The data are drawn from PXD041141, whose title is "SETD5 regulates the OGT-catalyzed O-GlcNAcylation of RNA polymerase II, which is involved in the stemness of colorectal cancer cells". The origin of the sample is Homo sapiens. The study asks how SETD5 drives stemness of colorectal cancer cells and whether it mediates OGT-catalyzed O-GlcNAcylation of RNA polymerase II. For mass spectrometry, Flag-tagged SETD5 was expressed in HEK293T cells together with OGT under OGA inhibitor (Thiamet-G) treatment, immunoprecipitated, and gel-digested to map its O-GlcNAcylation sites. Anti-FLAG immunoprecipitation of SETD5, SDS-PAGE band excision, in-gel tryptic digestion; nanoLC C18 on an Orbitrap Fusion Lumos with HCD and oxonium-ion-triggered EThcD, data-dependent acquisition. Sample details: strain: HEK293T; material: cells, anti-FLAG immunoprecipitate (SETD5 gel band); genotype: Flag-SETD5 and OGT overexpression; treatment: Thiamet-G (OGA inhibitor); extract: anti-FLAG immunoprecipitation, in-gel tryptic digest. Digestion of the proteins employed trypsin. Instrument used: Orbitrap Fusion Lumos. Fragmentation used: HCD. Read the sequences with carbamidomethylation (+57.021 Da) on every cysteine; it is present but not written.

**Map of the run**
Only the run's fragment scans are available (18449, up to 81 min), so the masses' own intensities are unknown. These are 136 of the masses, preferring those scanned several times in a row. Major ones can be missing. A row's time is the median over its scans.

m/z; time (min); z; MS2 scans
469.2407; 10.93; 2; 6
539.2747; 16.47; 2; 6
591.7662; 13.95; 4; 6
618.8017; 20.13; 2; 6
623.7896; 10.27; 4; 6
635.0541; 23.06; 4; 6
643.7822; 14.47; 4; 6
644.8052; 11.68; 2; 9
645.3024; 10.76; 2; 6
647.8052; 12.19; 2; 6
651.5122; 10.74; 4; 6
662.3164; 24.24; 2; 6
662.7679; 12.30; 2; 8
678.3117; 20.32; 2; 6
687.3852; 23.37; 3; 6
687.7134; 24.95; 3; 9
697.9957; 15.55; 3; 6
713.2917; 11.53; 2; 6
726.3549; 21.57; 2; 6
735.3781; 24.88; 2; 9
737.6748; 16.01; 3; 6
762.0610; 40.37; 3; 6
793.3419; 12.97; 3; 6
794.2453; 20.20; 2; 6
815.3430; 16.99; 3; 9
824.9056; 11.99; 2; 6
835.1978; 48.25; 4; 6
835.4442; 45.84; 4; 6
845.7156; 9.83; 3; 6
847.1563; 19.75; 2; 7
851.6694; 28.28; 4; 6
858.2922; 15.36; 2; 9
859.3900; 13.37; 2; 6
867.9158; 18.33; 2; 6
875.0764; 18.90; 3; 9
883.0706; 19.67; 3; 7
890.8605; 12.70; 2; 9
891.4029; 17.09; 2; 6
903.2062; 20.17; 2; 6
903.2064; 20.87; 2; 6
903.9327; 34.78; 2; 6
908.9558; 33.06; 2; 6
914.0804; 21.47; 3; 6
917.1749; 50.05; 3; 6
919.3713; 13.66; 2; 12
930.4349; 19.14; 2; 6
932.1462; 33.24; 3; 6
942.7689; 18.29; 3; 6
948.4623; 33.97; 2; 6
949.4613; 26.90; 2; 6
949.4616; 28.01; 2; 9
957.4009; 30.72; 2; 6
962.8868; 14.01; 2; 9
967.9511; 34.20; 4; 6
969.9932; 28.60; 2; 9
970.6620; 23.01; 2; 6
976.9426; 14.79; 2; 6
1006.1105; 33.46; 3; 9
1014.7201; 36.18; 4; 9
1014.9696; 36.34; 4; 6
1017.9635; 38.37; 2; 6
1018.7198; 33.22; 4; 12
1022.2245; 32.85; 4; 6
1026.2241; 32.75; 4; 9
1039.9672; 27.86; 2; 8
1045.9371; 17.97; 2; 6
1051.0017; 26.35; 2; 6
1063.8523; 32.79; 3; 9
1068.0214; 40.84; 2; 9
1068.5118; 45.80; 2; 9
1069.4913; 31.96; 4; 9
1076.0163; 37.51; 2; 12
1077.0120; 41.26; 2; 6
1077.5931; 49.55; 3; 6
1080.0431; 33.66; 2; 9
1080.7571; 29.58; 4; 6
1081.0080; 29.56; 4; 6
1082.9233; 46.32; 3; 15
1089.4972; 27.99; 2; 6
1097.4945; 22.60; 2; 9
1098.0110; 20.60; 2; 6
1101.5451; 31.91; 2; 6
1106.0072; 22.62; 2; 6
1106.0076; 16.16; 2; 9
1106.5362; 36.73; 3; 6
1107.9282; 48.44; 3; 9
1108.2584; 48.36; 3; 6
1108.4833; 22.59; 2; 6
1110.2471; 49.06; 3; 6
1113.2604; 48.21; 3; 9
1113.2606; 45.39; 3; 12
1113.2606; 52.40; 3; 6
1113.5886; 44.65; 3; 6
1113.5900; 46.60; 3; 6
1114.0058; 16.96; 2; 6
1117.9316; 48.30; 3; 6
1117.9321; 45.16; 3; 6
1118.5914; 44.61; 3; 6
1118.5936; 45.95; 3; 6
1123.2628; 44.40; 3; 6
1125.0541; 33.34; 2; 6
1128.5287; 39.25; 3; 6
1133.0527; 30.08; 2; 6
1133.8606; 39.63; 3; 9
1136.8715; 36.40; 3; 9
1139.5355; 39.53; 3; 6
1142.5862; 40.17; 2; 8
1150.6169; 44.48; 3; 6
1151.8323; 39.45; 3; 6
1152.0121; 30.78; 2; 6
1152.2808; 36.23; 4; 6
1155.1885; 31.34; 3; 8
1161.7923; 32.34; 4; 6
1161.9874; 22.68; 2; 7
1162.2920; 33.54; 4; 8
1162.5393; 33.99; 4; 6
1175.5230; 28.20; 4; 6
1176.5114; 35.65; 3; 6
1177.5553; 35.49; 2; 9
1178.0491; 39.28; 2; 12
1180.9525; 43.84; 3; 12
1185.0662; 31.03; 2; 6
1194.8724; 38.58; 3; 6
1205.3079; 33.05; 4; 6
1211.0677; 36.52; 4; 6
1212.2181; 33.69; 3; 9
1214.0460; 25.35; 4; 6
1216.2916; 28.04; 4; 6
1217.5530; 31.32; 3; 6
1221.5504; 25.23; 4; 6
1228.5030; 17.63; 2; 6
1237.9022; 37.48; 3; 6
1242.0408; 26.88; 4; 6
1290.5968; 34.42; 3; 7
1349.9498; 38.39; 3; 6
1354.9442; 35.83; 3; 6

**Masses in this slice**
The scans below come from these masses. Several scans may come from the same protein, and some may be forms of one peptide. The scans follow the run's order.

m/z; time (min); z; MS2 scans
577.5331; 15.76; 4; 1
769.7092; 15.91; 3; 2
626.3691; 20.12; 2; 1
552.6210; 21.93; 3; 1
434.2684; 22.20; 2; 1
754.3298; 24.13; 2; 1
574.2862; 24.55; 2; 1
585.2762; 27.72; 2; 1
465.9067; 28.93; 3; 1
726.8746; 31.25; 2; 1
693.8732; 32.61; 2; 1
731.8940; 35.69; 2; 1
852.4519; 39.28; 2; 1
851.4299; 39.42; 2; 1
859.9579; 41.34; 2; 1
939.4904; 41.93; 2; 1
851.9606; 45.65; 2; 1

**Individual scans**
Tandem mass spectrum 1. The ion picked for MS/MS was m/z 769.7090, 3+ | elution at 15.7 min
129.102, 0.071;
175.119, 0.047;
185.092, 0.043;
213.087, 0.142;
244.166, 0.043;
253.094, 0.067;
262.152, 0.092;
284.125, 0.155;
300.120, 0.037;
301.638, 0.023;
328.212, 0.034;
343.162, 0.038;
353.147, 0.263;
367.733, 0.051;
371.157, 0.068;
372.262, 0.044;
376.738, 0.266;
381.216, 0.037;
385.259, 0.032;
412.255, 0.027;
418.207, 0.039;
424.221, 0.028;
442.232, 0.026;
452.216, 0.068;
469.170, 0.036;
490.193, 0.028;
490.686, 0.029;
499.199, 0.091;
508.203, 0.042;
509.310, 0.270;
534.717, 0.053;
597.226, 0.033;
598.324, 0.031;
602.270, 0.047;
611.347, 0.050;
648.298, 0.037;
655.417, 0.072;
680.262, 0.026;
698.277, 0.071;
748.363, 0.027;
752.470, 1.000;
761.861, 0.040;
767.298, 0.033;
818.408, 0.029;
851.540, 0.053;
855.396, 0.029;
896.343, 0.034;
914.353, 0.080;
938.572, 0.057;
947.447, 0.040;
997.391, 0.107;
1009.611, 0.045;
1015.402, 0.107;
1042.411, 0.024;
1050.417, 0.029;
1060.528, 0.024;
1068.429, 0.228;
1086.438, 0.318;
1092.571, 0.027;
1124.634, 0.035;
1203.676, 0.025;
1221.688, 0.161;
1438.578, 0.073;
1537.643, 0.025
Fragment matches: {"244.166": "y2 +PK", "372.262": "y3 +K", "655.417": "y6 +PSV", "328.212": "y6^2", "752.470": "y7 +P", "376.738": "y7^2", "851.540": "y8 +V", "938.572": "y9 +S", "1009.611": "y10 +A", "1124.634": "y11 +D", "1221.688": "y12 +P", "611.347": "y12^2", "253.094": "b2 +DH", "469.170": "b4 +TD", "597.226": "b5 +Q", "698.277": "b6 +T", "914.353": "b8 +SE", "1015.402": "b9 +T", "508.203": "b9^2", "1086.438": "b10 +A", "129.102": "y1-H2O", "367.733": "y7-H2O^2", "1203.676": "y12-H2O", "680.262": "b6-H2O", "767.298": "b7-H2O", "896.343": "b8-H2O", "997.391": "b9-H2O", "499.199": "b9-H2O^2", "1068.429": "b10-H2O", "534.717": "b10-H2O^2", "1438.578": "b14-H2O", "1537.643": "b15-H2O", "185.092": "internal-PS", "213.087": "internal-PD", "284.125": "internal-APD", "371.157": "internal-PDAS", "381.216": "internal-SVPP", "412.255": "internal-PSVK", "509.310": "internal-PPSVK"}
Proposed peptides:
1. DHTDQTSETAPDASVPPSVKPK [near certain]

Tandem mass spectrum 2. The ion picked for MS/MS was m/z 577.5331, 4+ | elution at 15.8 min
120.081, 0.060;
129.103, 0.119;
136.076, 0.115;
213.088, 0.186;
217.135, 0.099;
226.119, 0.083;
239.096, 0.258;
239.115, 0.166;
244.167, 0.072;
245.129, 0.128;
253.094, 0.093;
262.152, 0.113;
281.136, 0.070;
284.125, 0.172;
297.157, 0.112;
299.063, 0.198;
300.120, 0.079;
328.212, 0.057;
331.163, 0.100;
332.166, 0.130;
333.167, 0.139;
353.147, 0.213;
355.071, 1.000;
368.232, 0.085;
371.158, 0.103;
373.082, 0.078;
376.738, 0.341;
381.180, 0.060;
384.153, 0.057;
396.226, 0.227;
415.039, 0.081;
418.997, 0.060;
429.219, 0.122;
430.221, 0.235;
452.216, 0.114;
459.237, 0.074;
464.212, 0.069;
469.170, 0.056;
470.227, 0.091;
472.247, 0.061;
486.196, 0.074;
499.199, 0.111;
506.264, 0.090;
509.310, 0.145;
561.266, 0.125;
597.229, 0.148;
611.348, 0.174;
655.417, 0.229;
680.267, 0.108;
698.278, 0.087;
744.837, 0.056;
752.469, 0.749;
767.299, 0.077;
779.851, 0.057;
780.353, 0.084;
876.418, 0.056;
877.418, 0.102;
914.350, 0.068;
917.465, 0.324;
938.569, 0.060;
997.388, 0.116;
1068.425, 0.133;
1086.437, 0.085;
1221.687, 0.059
Same neutral mass as scan 1, at another charge and at about the same time. Recurring here: that scan's y2, y6, y6^2, y7, y7^2, y9, y12 and y12^2.
Fragment matches: {"244.167": "y2 +PK", "655.417": "y6", "328.212": "y6^2", "752.469": "y7 +P", "376.738": "y7^2", "938.569": "y9 +SV", "1221.687": "y12 +PDA", "611.348": "y12^2", "253.094": "b2 +DH", "469.170": "b4 +TD", "597.229": "b5 +Q", "698.278": "b6 +T", "914.350": "b8 +SE", "1086.437": "b10 +TA", "129.103": "y1-H2O", "680.267": "b6-H2O", "767.299": "b7-H2O", "384.153": "b7-H2O^2", "997.388": "b9-H2O", "499.199": "b9-H2O^2", "1068.425": "b10-H2O", "284.125": "internal-APD", "371.158": "internal-PDAS", "470.227": "internal-PDASV", "509.310": "internal-PPSVK"}
Proposed peptides:
1. DHTDQTSETAPDASVPPSVKPK [very likely]

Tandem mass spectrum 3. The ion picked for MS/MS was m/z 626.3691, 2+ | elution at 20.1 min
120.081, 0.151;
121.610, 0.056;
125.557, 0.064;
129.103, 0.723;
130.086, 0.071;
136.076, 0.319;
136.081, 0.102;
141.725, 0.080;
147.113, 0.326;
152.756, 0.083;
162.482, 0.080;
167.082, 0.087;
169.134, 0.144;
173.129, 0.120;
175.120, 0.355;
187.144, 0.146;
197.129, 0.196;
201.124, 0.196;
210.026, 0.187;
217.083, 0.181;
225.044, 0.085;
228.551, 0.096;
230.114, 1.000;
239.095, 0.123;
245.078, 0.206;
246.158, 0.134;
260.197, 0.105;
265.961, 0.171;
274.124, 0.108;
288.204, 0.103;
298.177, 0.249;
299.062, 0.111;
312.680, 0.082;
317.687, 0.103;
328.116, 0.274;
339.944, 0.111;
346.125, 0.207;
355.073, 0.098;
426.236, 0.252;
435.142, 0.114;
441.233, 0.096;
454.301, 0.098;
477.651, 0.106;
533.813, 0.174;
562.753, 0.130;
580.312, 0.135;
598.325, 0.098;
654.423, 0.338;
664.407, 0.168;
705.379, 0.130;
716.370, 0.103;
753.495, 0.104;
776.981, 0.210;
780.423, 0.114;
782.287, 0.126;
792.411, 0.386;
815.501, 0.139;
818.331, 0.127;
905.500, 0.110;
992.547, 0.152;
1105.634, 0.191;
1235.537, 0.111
Fragment matches: {"147.113": "y1 +K", "260.197": "y2 +L", "654.423": "y6", "753.495": "y7 +V", "533.813": "y10^2 +PES", "598.325": "b6", "992.547": "b10", "1105.634": "b11 +L", "129.103": "y1-H2O", "130.086": "y1-NH3", "580.312": "b6-H2O"}
Proposed peptides:
1. KGPESVPPSLLK [near certain]

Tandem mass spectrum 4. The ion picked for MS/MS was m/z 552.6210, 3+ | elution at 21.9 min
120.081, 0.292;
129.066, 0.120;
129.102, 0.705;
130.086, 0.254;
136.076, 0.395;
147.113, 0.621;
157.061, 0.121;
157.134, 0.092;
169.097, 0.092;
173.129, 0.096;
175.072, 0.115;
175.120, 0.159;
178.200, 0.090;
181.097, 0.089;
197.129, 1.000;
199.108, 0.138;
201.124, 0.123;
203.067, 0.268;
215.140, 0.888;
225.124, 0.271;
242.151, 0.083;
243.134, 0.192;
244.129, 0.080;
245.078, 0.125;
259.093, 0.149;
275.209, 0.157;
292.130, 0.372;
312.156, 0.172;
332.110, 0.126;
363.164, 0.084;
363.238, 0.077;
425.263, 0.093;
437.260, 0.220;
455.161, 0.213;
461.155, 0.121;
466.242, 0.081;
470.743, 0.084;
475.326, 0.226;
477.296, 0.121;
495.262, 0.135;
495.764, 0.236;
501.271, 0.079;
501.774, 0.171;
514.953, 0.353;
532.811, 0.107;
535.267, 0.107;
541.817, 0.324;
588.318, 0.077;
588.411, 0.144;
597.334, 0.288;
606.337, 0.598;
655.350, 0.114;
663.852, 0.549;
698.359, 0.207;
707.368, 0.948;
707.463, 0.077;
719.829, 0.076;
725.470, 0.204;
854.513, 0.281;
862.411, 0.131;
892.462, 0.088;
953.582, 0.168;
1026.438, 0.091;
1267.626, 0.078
Fragment matches: {"147.113": "y1 +K", "275.209": "y2 +K", "475.326": "y4 +SL", "588.411": "y5 +L", "725.470": "y6 +H", "363.238": "y6^2", "854.513": "y7 +E", "953.582": "y8 +V", "477.296": "y8^2", "541.817": "y9^2 +E", "606.337": "y10^2 +E", "663.852": "y11^2 +D", "707.368": "y12^2 +S", "243.134": "b2 +EL", "129.102": "y1-H2O", "130.086": "y1-NH3", "707.463": "y6-H2O", "532.811": "y9-H2O^2", "597.334": "y10-H2O^2", "698.359": "y12-H2O^2", "225.124": "b2-H2O", "312.156": "b3-H2O", "215.140": "a2", "173.129": "internal-LS-CO", "175.072": "internal-SD-CO", "201.124": "internal-LS", "203.067": "internal-SD", "245.078": "internal-DE", "259.093": "internal-EE", "332.110": "internal-SDE", "461.155": "internal-SDEE"}
Proposed peptides:
1. ELSDEEVEHLSLKK [near certain]

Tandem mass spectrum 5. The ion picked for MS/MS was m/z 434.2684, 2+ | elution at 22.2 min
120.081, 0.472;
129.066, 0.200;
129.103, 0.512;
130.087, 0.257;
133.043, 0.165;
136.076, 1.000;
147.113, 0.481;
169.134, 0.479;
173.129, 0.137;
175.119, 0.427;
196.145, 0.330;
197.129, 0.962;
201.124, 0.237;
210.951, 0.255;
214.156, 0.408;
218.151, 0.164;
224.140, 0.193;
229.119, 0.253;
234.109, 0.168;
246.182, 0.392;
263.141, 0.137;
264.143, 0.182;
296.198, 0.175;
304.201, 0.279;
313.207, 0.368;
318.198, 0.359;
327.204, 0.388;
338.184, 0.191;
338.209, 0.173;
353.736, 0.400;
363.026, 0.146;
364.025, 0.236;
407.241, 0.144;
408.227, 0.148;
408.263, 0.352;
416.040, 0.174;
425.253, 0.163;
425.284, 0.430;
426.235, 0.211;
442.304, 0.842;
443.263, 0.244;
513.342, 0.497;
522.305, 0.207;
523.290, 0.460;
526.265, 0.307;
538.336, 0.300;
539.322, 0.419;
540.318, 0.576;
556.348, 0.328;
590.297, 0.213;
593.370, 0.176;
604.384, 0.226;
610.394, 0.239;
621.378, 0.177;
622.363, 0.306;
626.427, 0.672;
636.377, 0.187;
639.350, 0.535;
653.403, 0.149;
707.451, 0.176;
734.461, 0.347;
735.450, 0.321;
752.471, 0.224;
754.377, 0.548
Fragment matches: {"147.113": "y1 +K", "246.182": "y2 +V", "442.304": "y4 +PV", "426.235": "b4", "523.290": "b5 +P", "622.363": "b6 +V", "129.103": "y1-H2O", "130.087": "y1-NH3", "408.227": "b4-H2O"}
Proposed peptides:
1. QVPTPVVK [likely]
2. YVFLVVK [long shot]

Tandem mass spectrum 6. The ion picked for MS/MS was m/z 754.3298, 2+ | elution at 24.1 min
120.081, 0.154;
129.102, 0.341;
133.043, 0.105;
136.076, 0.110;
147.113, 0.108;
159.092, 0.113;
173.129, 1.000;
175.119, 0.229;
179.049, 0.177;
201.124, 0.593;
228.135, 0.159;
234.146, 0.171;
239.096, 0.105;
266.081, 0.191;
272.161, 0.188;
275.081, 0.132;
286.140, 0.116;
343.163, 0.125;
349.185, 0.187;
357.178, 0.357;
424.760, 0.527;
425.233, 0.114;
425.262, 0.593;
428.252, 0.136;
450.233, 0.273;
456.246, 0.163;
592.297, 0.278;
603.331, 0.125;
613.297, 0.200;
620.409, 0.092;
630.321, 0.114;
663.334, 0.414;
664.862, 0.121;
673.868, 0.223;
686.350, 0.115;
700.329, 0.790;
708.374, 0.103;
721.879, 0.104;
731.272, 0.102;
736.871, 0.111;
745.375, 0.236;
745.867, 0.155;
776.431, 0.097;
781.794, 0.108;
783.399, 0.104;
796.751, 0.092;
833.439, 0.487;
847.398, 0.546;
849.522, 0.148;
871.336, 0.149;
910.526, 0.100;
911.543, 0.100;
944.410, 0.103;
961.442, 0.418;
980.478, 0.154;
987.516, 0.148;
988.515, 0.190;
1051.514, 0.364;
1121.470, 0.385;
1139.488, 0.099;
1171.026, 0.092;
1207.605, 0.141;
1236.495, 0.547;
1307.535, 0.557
Fragment matches: {"175.119": "y1 +R", "349.185": "y3 +SS", "450.233": "y4 +T", "613.297": "y5 +Y", "700.329": "y6 +S", "847.398": "y7 +F", "961.442": "y8 +N", "1121.470": "y9 +C", "1236.495": "y10 +D", "1307.535": "y11 +A", "201.124": "b2 +SL", "272.161": "b3 +A", "944.410": "y8-NH3", "173.129": "a2", "275.081": "internal-CN", "120.081": "imm. F", "133.043": "imm. C(cam)", "136.076": "imm. Y"}
Proposed peptides:
1. SLADCNFSYTSSR [near certain]

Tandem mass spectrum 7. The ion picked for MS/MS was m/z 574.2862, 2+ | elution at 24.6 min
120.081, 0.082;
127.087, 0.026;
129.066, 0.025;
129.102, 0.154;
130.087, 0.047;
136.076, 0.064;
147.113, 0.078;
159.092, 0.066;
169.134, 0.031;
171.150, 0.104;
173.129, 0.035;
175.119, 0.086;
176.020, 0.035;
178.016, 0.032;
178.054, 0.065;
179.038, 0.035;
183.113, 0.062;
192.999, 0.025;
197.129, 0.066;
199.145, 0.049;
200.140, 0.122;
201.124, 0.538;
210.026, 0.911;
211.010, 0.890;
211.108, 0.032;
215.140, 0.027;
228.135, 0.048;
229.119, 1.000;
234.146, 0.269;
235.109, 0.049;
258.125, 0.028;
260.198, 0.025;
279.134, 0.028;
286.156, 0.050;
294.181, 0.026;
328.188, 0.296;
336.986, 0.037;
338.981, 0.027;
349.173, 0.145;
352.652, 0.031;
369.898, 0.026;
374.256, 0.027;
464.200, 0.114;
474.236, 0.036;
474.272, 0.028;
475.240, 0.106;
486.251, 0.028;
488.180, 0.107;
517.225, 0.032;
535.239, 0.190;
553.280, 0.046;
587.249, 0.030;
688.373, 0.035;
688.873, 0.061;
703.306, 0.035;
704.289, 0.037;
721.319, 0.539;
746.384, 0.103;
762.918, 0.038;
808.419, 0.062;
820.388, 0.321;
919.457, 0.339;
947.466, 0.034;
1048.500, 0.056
Fragment matches: {"147.113": "y1 +K", "234.146": "y2 +S", "349.173": "y3 +N[Deamidated]", "464.200": "y4 +D", "535.239": "y5 +A", "721.319": "y6 +W", "820.388": "y7 +V", "919.457": "y8 +V", "1048.500": "y9 +E", "229.119": "b2 +VE", "328.188": "b3 +V", "129.102": "y1-H2O", "130.087": "y1-NH3", "517.225": "y5-H2O", "703.306": "y6-H2O", "704.289": "y6-NH3", "352.652": "y6-NH3^2", "211.108": "b2-H2O", "201.124": "a2", "171.150": "internal-VV-CO", "199.145": "internal-VV", "258.125": "internal-WA", "286.156": "internal-VW", "488.180": "internal-WADN[Deamidated]", "159.092": "imm. W"}
Proposed peptides:
1. VEVVWADN[Deamidated]SK [near certain]

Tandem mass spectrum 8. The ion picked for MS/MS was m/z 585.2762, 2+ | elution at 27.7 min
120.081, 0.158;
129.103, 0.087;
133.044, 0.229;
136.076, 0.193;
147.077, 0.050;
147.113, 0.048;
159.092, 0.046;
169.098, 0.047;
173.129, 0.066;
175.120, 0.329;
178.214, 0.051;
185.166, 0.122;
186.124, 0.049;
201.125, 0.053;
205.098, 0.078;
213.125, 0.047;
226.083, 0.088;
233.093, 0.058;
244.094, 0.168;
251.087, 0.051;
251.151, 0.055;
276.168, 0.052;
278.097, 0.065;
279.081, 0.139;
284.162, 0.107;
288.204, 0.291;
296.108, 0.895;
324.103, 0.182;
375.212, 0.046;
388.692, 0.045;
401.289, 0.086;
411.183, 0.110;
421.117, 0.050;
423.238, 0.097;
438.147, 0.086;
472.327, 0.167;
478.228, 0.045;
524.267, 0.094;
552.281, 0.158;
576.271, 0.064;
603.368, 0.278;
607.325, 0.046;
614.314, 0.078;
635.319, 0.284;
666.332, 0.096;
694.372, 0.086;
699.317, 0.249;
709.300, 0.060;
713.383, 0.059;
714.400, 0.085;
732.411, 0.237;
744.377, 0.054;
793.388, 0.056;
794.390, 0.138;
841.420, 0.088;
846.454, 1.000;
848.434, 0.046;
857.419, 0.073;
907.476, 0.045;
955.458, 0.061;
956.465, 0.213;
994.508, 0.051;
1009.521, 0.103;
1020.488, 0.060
Fragment matches: {"175.120": "y1 +R", "288.204": "y2 +I", "401.289": "y3 +L", "472.327": "y4 +A", "603.368": "y5 +M", "732.411": "y6 +E", "846.454": "y7 +N", "1009.521": "y8 +Y", "324.103": "b2 +CY", "438.147": "b3 +N", "714.400": "y6-H2O", "421.117": "b3-NH3", "133.044": "a1", "296.108": "a2", "576.271": "parent-H2O^2", "226.083": "internal-NE-H2O", "244.094": "internal-NE", "136.076": "imm. Y"}
Proposed peptides:
1. CYNEMALIR [near certain]

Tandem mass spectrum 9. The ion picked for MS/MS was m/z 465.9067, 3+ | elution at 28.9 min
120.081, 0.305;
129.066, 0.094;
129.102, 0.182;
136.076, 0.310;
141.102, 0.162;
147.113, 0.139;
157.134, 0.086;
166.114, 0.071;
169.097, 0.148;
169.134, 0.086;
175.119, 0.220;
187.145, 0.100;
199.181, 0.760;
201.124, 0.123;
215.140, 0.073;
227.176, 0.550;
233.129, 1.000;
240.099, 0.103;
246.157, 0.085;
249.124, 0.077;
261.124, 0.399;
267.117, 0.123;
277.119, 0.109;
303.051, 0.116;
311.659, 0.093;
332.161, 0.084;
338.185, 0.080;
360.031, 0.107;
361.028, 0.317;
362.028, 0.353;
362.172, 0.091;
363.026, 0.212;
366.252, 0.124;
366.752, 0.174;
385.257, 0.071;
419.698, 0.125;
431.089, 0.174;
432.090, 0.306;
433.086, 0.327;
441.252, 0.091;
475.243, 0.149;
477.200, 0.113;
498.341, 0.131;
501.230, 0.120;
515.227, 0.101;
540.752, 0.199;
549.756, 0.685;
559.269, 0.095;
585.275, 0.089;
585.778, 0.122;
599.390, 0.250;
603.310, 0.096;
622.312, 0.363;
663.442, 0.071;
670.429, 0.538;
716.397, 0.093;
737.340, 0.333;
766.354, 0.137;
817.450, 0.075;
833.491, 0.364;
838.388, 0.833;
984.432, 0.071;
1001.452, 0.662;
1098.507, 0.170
Fragment matches: {"175.119": "y1 +R", "338.185": "y2 +Y", "475.243": "y3 +H", "622.312": "y4 +F", "311.659": "y4^2", "737.340": "y5 +D", "838.388": "y6 +T", "419.698": "y6^2", "1001.452": "y7 +Y", "501.230": "y7^2", "1098.507": "y8 +P", "549.756": "y8^2", "585.275": "y9^2 +A", "227.176": "b2 +IL", "984.432": "y7-NH3", "540.752": "y8-H2O^2", "199.181": "a2", "141.102": "internal-AP-CO", "169.097": "internal-AP", "233.129": "internal-PY-CO", "261.124": "internal-PY", "332.161": "internal-APY", "362.172": "internal-PYT", "477.200": "internal-PYTD", "120.081": "imm. F", "136.076": "imm. Y", "585.778": "y9^2 13C"}
Proposed peptides:
1. ILAPYTDFHYR [near certain]

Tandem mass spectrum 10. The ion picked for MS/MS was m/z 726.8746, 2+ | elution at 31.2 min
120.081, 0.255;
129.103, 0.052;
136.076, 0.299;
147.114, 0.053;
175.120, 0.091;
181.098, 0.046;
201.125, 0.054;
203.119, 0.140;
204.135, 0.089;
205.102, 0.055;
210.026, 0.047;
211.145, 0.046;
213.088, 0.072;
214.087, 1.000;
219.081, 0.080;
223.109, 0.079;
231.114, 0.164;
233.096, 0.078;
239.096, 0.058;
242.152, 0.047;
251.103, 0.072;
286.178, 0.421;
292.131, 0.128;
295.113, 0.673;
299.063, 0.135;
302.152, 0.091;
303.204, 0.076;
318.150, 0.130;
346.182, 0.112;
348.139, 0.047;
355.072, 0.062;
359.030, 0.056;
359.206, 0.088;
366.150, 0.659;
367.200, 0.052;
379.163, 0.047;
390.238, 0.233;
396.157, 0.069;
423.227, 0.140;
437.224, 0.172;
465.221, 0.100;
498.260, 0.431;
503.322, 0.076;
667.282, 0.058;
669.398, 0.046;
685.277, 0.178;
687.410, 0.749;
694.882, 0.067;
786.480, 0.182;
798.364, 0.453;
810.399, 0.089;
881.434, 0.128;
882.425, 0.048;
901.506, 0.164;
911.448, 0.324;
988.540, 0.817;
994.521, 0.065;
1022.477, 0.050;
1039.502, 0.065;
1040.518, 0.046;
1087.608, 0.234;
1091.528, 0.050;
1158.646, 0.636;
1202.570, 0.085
Fragment matches: {"147.114": "y1 +K", "204.135": "y2 +G", "303.204": "y3 +V", "390.238": "y4 +S", "503.322": "y5 +L", "687.410": "y7 +PS", "786.480": "y8 +V", "901.506": "y9 +D", "988.540": "y10 +S", "1087.608": "y11 +V", "1158.646": "y12 +A", "295.113": "b2 +FM[Oxidation]", "366.150": "b3 +A", "465.221": "b4 +V", "667.282": "b6 +SD", "129.103": "y1-H2O", "286.178": "y3-NH3", "669.398": "y7-H2O", "231.114": "b2-CH4SO", "302.152": "b3-CH4SO", "348.139": "b3-H2O", "437.224": "a4", "694.882": "parent-CH4SO^2", "201.125": "internal-SL", "219.081": "internal-M[Oxidation]A", "318.150": "internal-M[Oxidation]AV", "120.081": "imm. F"}
Proposed peptides:
1. FM[Oxidation]AVSDVPSLSVGK [near certain]

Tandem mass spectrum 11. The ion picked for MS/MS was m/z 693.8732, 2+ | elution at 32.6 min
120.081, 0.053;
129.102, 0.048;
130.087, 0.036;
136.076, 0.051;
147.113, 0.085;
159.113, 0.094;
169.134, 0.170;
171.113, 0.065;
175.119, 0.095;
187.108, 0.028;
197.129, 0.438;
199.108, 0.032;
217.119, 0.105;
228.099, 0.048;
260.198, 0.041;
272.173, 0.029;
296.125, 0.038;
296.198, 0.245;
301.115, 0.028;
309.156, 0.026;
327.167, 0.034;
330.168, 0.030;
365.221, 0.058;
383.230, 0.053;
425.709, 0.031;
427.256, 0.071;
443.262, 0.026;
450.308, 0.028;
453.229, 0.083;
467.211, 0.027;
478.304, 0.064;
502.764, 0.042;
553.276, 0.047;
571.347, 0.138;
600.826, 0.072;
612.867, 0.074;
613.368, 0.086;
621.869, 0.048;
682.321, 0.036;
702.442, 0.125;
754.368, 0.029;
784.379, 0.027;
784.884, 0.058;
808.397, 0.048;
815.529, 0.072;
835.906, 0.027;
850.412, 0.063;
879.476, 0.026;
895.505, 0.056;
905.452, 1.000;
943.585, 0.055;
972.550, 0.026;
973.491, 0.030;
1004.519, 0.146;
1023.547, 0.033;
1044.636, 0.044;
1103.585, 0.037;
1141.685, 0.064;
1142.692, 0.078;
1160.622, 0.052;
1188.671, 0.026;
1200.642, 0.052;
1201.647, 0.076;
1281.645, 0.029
Fragment matches: {"175.119": "y1 +R", "808.397": "y7", "905.452": "y8 +P", "453.229": "y8^2", "1004.519": "y9 +V", "502.764": "y9^2", "1103.585": "y10 +V", "1200.642": "y11 +P", "600.826": "y11^2", "187.108": "b2 +SV", "383.230": "b4 +PV", "365.221": "b4-H2O", "159.113": "a2", "296.198": "internal-VPV", "301.115": "internal-AND", "120.081": "imm. F", "1201.647": "y11 13C"}
Proposed peptides:
1. SVPVVPSFVANDR [near certain]

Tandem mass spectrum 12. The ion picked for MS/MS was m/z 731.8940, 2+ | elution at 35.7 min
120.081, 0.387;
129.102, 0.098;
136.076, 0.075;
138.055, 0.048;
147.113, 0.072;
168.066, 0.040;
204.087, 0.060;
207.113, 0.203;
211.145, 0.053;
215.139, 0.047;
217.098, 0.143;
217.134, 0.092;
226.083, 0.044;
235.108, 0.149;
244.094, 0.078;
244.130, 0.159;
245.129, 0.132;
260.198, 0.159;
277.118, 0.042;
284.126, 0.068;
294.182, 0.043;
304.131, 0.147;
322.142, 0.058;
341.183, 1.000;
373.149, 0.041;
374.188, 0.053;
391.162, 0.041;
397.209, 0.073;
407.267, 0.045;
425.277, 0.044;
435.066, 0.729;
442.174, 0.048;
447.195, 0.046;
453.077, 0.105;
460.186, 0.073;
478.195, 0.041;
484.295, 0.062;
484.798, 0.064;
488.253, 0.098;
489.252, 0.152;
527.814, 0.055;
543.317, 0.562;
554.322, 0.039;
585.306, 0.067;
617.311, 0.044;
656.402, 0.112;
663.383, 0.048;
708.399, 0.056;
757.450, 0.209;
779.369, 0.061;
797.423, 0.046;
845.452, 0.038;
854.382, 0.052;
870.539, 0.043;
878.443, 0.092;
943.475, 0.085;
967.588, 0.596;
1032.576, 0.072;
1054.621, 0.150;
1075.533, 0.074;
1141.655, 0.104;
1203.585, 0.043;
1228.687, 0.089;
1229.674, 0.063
Fragment matches: {"147.113": "y1 +K", "260.198": "y2 +L", "543.317": "y5 +PAD", "656.402": "y6 +L", "757.450": "y7 +T", "870.539": "y8 +L", "967.588": "y9 +P", "484.295": "y9^2", "1054.621": "y10 +S", "527.814": "y10^2", "1141.655": "y11 +S", "1228.687": "y12 +S", "235.108": "b2 +FS", "322.142": "b3 +S", "129.102": "y1-H2O", "217.098": "b2-H2O", "304.131": "b3-H2O", "391.162": "b4-H2O", "478.195": "b5-H2O", "207.113": "a2", "211.145": "internal-PL", "215.139": "internal-LT", "284.126": "internal-PAD", "397.209": "internal-LPAD", "425.277": "internal-PLTL", "120.081": "imm. F", "484.798": "y9^2 13C"}
Proposed peptides:
1. FSSSSPLTLPADLK [near certain]

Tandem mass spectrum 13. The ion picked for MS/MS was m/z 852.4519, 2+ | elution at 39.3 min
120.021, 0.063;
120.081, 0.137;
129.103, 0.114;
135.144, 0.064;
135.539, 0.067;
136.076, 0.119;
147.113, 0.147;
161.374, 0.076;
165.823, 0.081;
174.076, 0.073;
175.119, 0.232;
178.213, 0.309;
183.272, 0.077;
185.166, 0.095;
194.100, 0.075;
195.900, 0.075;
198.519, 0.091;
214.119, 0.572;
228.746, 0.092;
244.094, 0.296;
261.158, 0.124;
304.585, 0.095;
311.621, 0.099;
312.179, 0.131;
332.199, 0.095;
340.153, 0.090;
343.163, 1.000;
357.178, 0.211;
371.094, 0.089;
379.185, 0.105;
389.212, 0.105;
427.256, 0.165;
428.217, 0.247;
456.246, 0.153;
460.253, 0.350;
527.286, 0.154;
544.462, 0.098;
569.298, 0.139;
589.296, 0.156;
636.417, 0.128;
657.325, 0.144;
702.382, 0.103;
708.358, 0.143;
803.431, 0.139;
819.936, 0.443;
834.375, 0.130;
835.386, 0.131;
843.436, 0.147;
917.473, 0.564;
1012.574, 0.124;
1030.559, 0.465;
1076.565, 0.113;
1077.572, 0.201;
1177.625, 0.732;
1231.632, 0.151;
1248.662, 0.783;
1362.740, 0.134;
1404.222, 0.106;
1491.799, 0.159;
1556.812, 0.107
Fragment matches: {"147.113": "y1 +K", "261.158": "y2 +N", "389.212": "y3 +Q", "460.253": "y4 +A", "589.296": "y5 +E", "702.382": "y6 +L", "803.431": "y7 +T", "917.473": "y8 +N", "1030.559": "y9 +I", "1177.625": "y10 +F", "1248.662": "y11 +A", "214.119": "b2 +VN", "343.163": "b3 +E", "456.246": "b4 +I", "527.286": "b5 +A", "129.103": "y1-H2O", "1231.632": "y11-NH3", "657.325": "b6-NH3", "244.094": "internal-NE", "332.199": "internal-IAF", "357.178": "internal-NEI", "428.217": "internal-NEIA", "120.081": "imm. F"}
Proposed peptides:
1. VNEIAFINTLEAQNK [near certain]

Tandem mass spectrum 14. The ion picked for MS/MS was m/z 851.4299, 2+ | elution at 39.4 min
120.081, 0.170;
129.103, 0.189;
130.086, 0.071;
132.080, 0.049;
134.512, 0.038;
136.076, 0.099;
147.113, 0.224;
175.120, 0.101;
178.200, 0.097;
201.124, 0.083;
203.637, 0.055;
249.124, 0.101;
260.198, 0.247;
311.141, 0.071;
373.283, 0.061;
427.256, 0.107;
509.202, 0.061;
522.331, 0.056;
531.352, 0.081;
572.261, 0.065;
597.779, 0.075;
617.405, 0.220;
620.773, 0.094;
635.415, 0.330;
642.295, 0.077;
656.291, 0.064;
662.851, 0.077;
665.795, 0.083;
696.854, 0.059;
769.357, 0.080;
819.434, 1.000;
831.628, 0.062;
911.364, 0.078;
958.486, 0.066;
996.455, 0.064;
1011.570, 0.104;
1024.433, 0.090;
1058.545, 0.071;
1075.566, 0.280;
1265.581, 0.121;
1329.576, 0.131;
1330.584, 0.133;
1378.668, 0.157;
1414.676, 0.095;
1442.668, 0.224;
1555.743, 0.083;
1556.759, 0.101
Fragment matches: {"147.113": "y1 +K", "260.198": "y2 +I", "373.283": "y3 +L", "531.352": "y5 +SA", "662.851": "y11^2", "249.124": "b2 +TF", "911.364": "b7", "1024.433": "b8 +L", "1329.576": "b11 +FSA", "1442.668": "b12 +L", "1555.743": "b13 +I", "129.103": "y1-H2O", "130.086": "y1-NH3", "620.773": "b10-H2O^2", "1265.581": "b11-CH4SO", "656.291": "b11-H2O^2", "1378.668": "b12-CH4SO", "996.455": "a8", "1414.676": "a12", "819.434": "parent-CH4SO^2", "120.081": "imm. F", "1330.584": "b11 13C", "1556.759": "b13 13C"}
Proposed peptides:
1. TFEDRM[Oxidation]DLFSALIK [near certain]

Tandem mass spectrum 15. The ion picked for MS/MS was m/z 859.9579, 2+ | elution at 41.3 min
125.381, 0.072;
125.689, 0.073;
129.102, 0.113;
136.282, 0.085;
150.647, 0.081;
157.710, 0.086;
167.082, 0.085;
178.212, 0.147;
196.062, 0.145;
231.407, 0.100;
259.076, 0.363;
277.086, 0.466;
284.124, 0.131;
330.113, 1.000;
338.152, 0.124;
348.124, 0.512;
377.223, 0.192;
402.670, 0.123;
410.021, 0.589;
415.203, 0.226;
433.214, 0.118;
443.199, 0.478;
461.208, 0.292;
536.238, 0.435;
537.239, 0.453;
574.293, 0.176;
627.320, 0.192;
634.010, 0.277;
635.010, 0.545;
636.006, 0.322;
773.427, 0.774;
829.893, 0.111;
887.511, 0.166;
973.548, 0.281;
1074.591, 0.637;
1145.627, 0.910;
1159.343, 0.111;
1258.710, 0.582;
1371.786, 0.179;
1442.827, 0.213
Fragment matches: {"377.223": "y3 +MVK", "773.427": "y7", "973.548": "y9 +SL", "1074.591": "y10 +T", "1145.627": "y11 +A", "1258.710": "y12 +L", "1371.786": "y13 +L", "1442.827": "y14 +A", "277.086": "b2 +EM[Oxidation]", "348.124": "b3 +A", "461.208": "b4 +L", "574.293": "b5 +L", "129.102": "y1-H2O", "259.076": "b2-H2O", "284.124": "b3-CH4SO", "330.113": "b3-H2O", "443.199": "b4-H2O", "627.320": "b6-H2O", "433.214": "a4"}
Proposed peptides:
1. EM[Oxidation]ALLATSLPEGIMVK [near certain]

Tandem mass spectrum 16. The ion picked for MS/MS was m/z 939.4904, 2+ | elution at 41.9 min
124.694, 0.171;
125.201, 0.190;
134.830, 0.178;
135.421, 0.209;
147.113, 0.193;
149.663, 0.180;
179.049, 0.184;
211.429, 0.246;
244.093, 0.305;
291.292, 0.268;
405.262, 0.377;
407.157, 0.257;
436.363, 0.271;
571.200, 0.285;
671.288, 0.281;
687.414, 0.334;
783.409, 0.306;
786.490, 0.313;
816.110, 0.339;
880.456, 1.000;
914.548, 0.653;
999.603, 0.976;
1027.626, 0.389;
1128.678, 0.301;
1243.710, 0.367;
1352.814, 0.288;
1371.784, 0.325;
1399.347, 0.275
Fragment matches: {"687.414": "y6", "786.490": "y7 +V", "914.548": "y8 +Q", "1027.626": "y9 +I", "1128.678": "y10 +T", "244.093": "b2 +EN", "407.157": "b3 +Y"}
Proposed peptides:
1. ENYTQNTIQVAIQSLR [very likely]

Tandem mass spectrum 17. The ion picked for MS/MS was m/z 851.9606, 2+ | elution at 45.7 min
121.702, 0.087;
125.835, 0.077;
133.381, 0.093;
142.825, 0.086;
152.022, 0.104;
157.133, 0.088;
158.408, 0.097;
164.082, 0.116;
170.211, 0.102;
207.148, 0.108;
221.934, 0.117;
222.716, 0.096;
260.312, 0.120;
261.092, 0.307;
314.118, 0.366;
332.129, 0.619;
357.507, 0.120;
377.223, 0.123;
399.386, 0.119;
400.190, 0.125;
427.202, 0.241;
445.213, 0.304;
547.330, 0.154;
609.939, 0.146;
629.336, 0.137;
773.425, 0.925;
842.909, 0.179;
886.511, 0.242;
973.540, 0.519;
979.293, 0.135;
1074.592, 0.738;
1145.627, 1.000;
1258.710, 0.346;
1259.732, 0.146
Against scan 15, the neutral mass is about 15.99 Da lighter. Recurring here: that scan's y3, y7, y9, y10, y11 and y12. Shifted by that mass: that scan's b2 to 261.092, b3 to 332.129, b4 to 445.213.
Fragment matches: {"377.223": "y3 +MVK", "547.330": "y5 +GI", "773.425": "y7 +PE", "886.511": "y8 +L", "973.540": "y9 +S", "1074.592": "y10 +T", "1145.627": "y11 +A", "1258.710": "y12 +L", "261.092": "b2 +EM", "332.129": "b3 +A", "445.213": "b4 +L", "629.336": "b6 +LA", "314.118": "b3-H2O", "427.202": "b4-H2O"}
Proposed peptides:
1. EMALLATSLPEGIMVK [near certain]

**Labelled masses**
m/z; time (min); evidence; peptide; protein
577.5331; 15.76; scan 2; DHTDQTSETAPDASVPPSVKPK; UBE2O
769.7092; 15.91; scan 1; DHTDQTSETAPDASVPPSVKPK; UBE2O
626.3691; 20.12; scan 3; KGPESVPPSLLK; FOCAD
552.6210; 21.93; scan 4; ELSDEEVEHLSLKK; SCAPER
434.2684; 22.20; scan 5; QVPTPVVK (uncertain); MAP1B, if the peptide is right
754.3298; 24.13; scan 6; SLADCNFSYTSSR; RICTOR
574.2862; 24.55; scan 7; VEVVWADN[Deamidated]SK; UBE2O
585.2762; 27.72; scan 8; CYNEMALIR; UBE2O
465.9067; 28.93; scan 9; ILAPYTDFHYR; RICTOR
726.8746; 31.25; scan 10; FM[Oxidation]AVSDVPSLSVGK; FOCAD
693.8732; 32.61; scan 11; SVPVVPSFVANDR; TTC3
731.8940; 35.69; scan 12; FSSSSPLTLPADLK; TTC3
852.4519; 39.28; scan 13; VNEIAFINTLEAQNK; SCAPER
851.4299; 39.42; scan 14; TFEDRM[Oxidation]DLFSALIK; UBE2O
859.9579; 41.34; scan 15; EM[Oxidation]ALLATSLPEGIMVK; UBE2O
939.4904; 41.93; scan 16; ENYTQNTIQVAIQSLR; SCAPER
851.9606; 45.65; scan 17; EMALLATSLPEGIMVK; UBE2O

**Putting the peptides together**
- Scans 1, 2, 7, 8, 14, 15 and 17: 5 peptides of (E3-independent) E2 ubiquitin-conjugating enzyme (UBE2O, Q9C0C9). These scans cover residues 690-699, 961-990, 1099-1107 and 1214-1235 of its 1292 residues.
- Scans 3 and 10: 2 peptides of Focadhesin (FOCAD, Q5VW36). These scans cover residues 564-577 and 1377-1388 of its 1801 residues.
- Scans 4, 13 and 16: 3 peptides of S phase cyclin A-associated protein in the endoplasmic reticulum (SCAPER, Q9BY12). These scans cover residues 623-637, 830-843 and 1206-1221 of its 1400 residues.
- Scans 6 and 9: 2 peptides of Rapamycin-insensitive companion of mTOR (RICTOR, Q6R327). These scans cover residues 253-263 and 1313-1325 of its 1708 residues.
- Scans 11 and 12: 2 peptides of E3 ubiquitin-protein ligase TTC3 (TTC3, P53804). These scans cover residues 452-465 and 1364-1376 of its 2025 residues.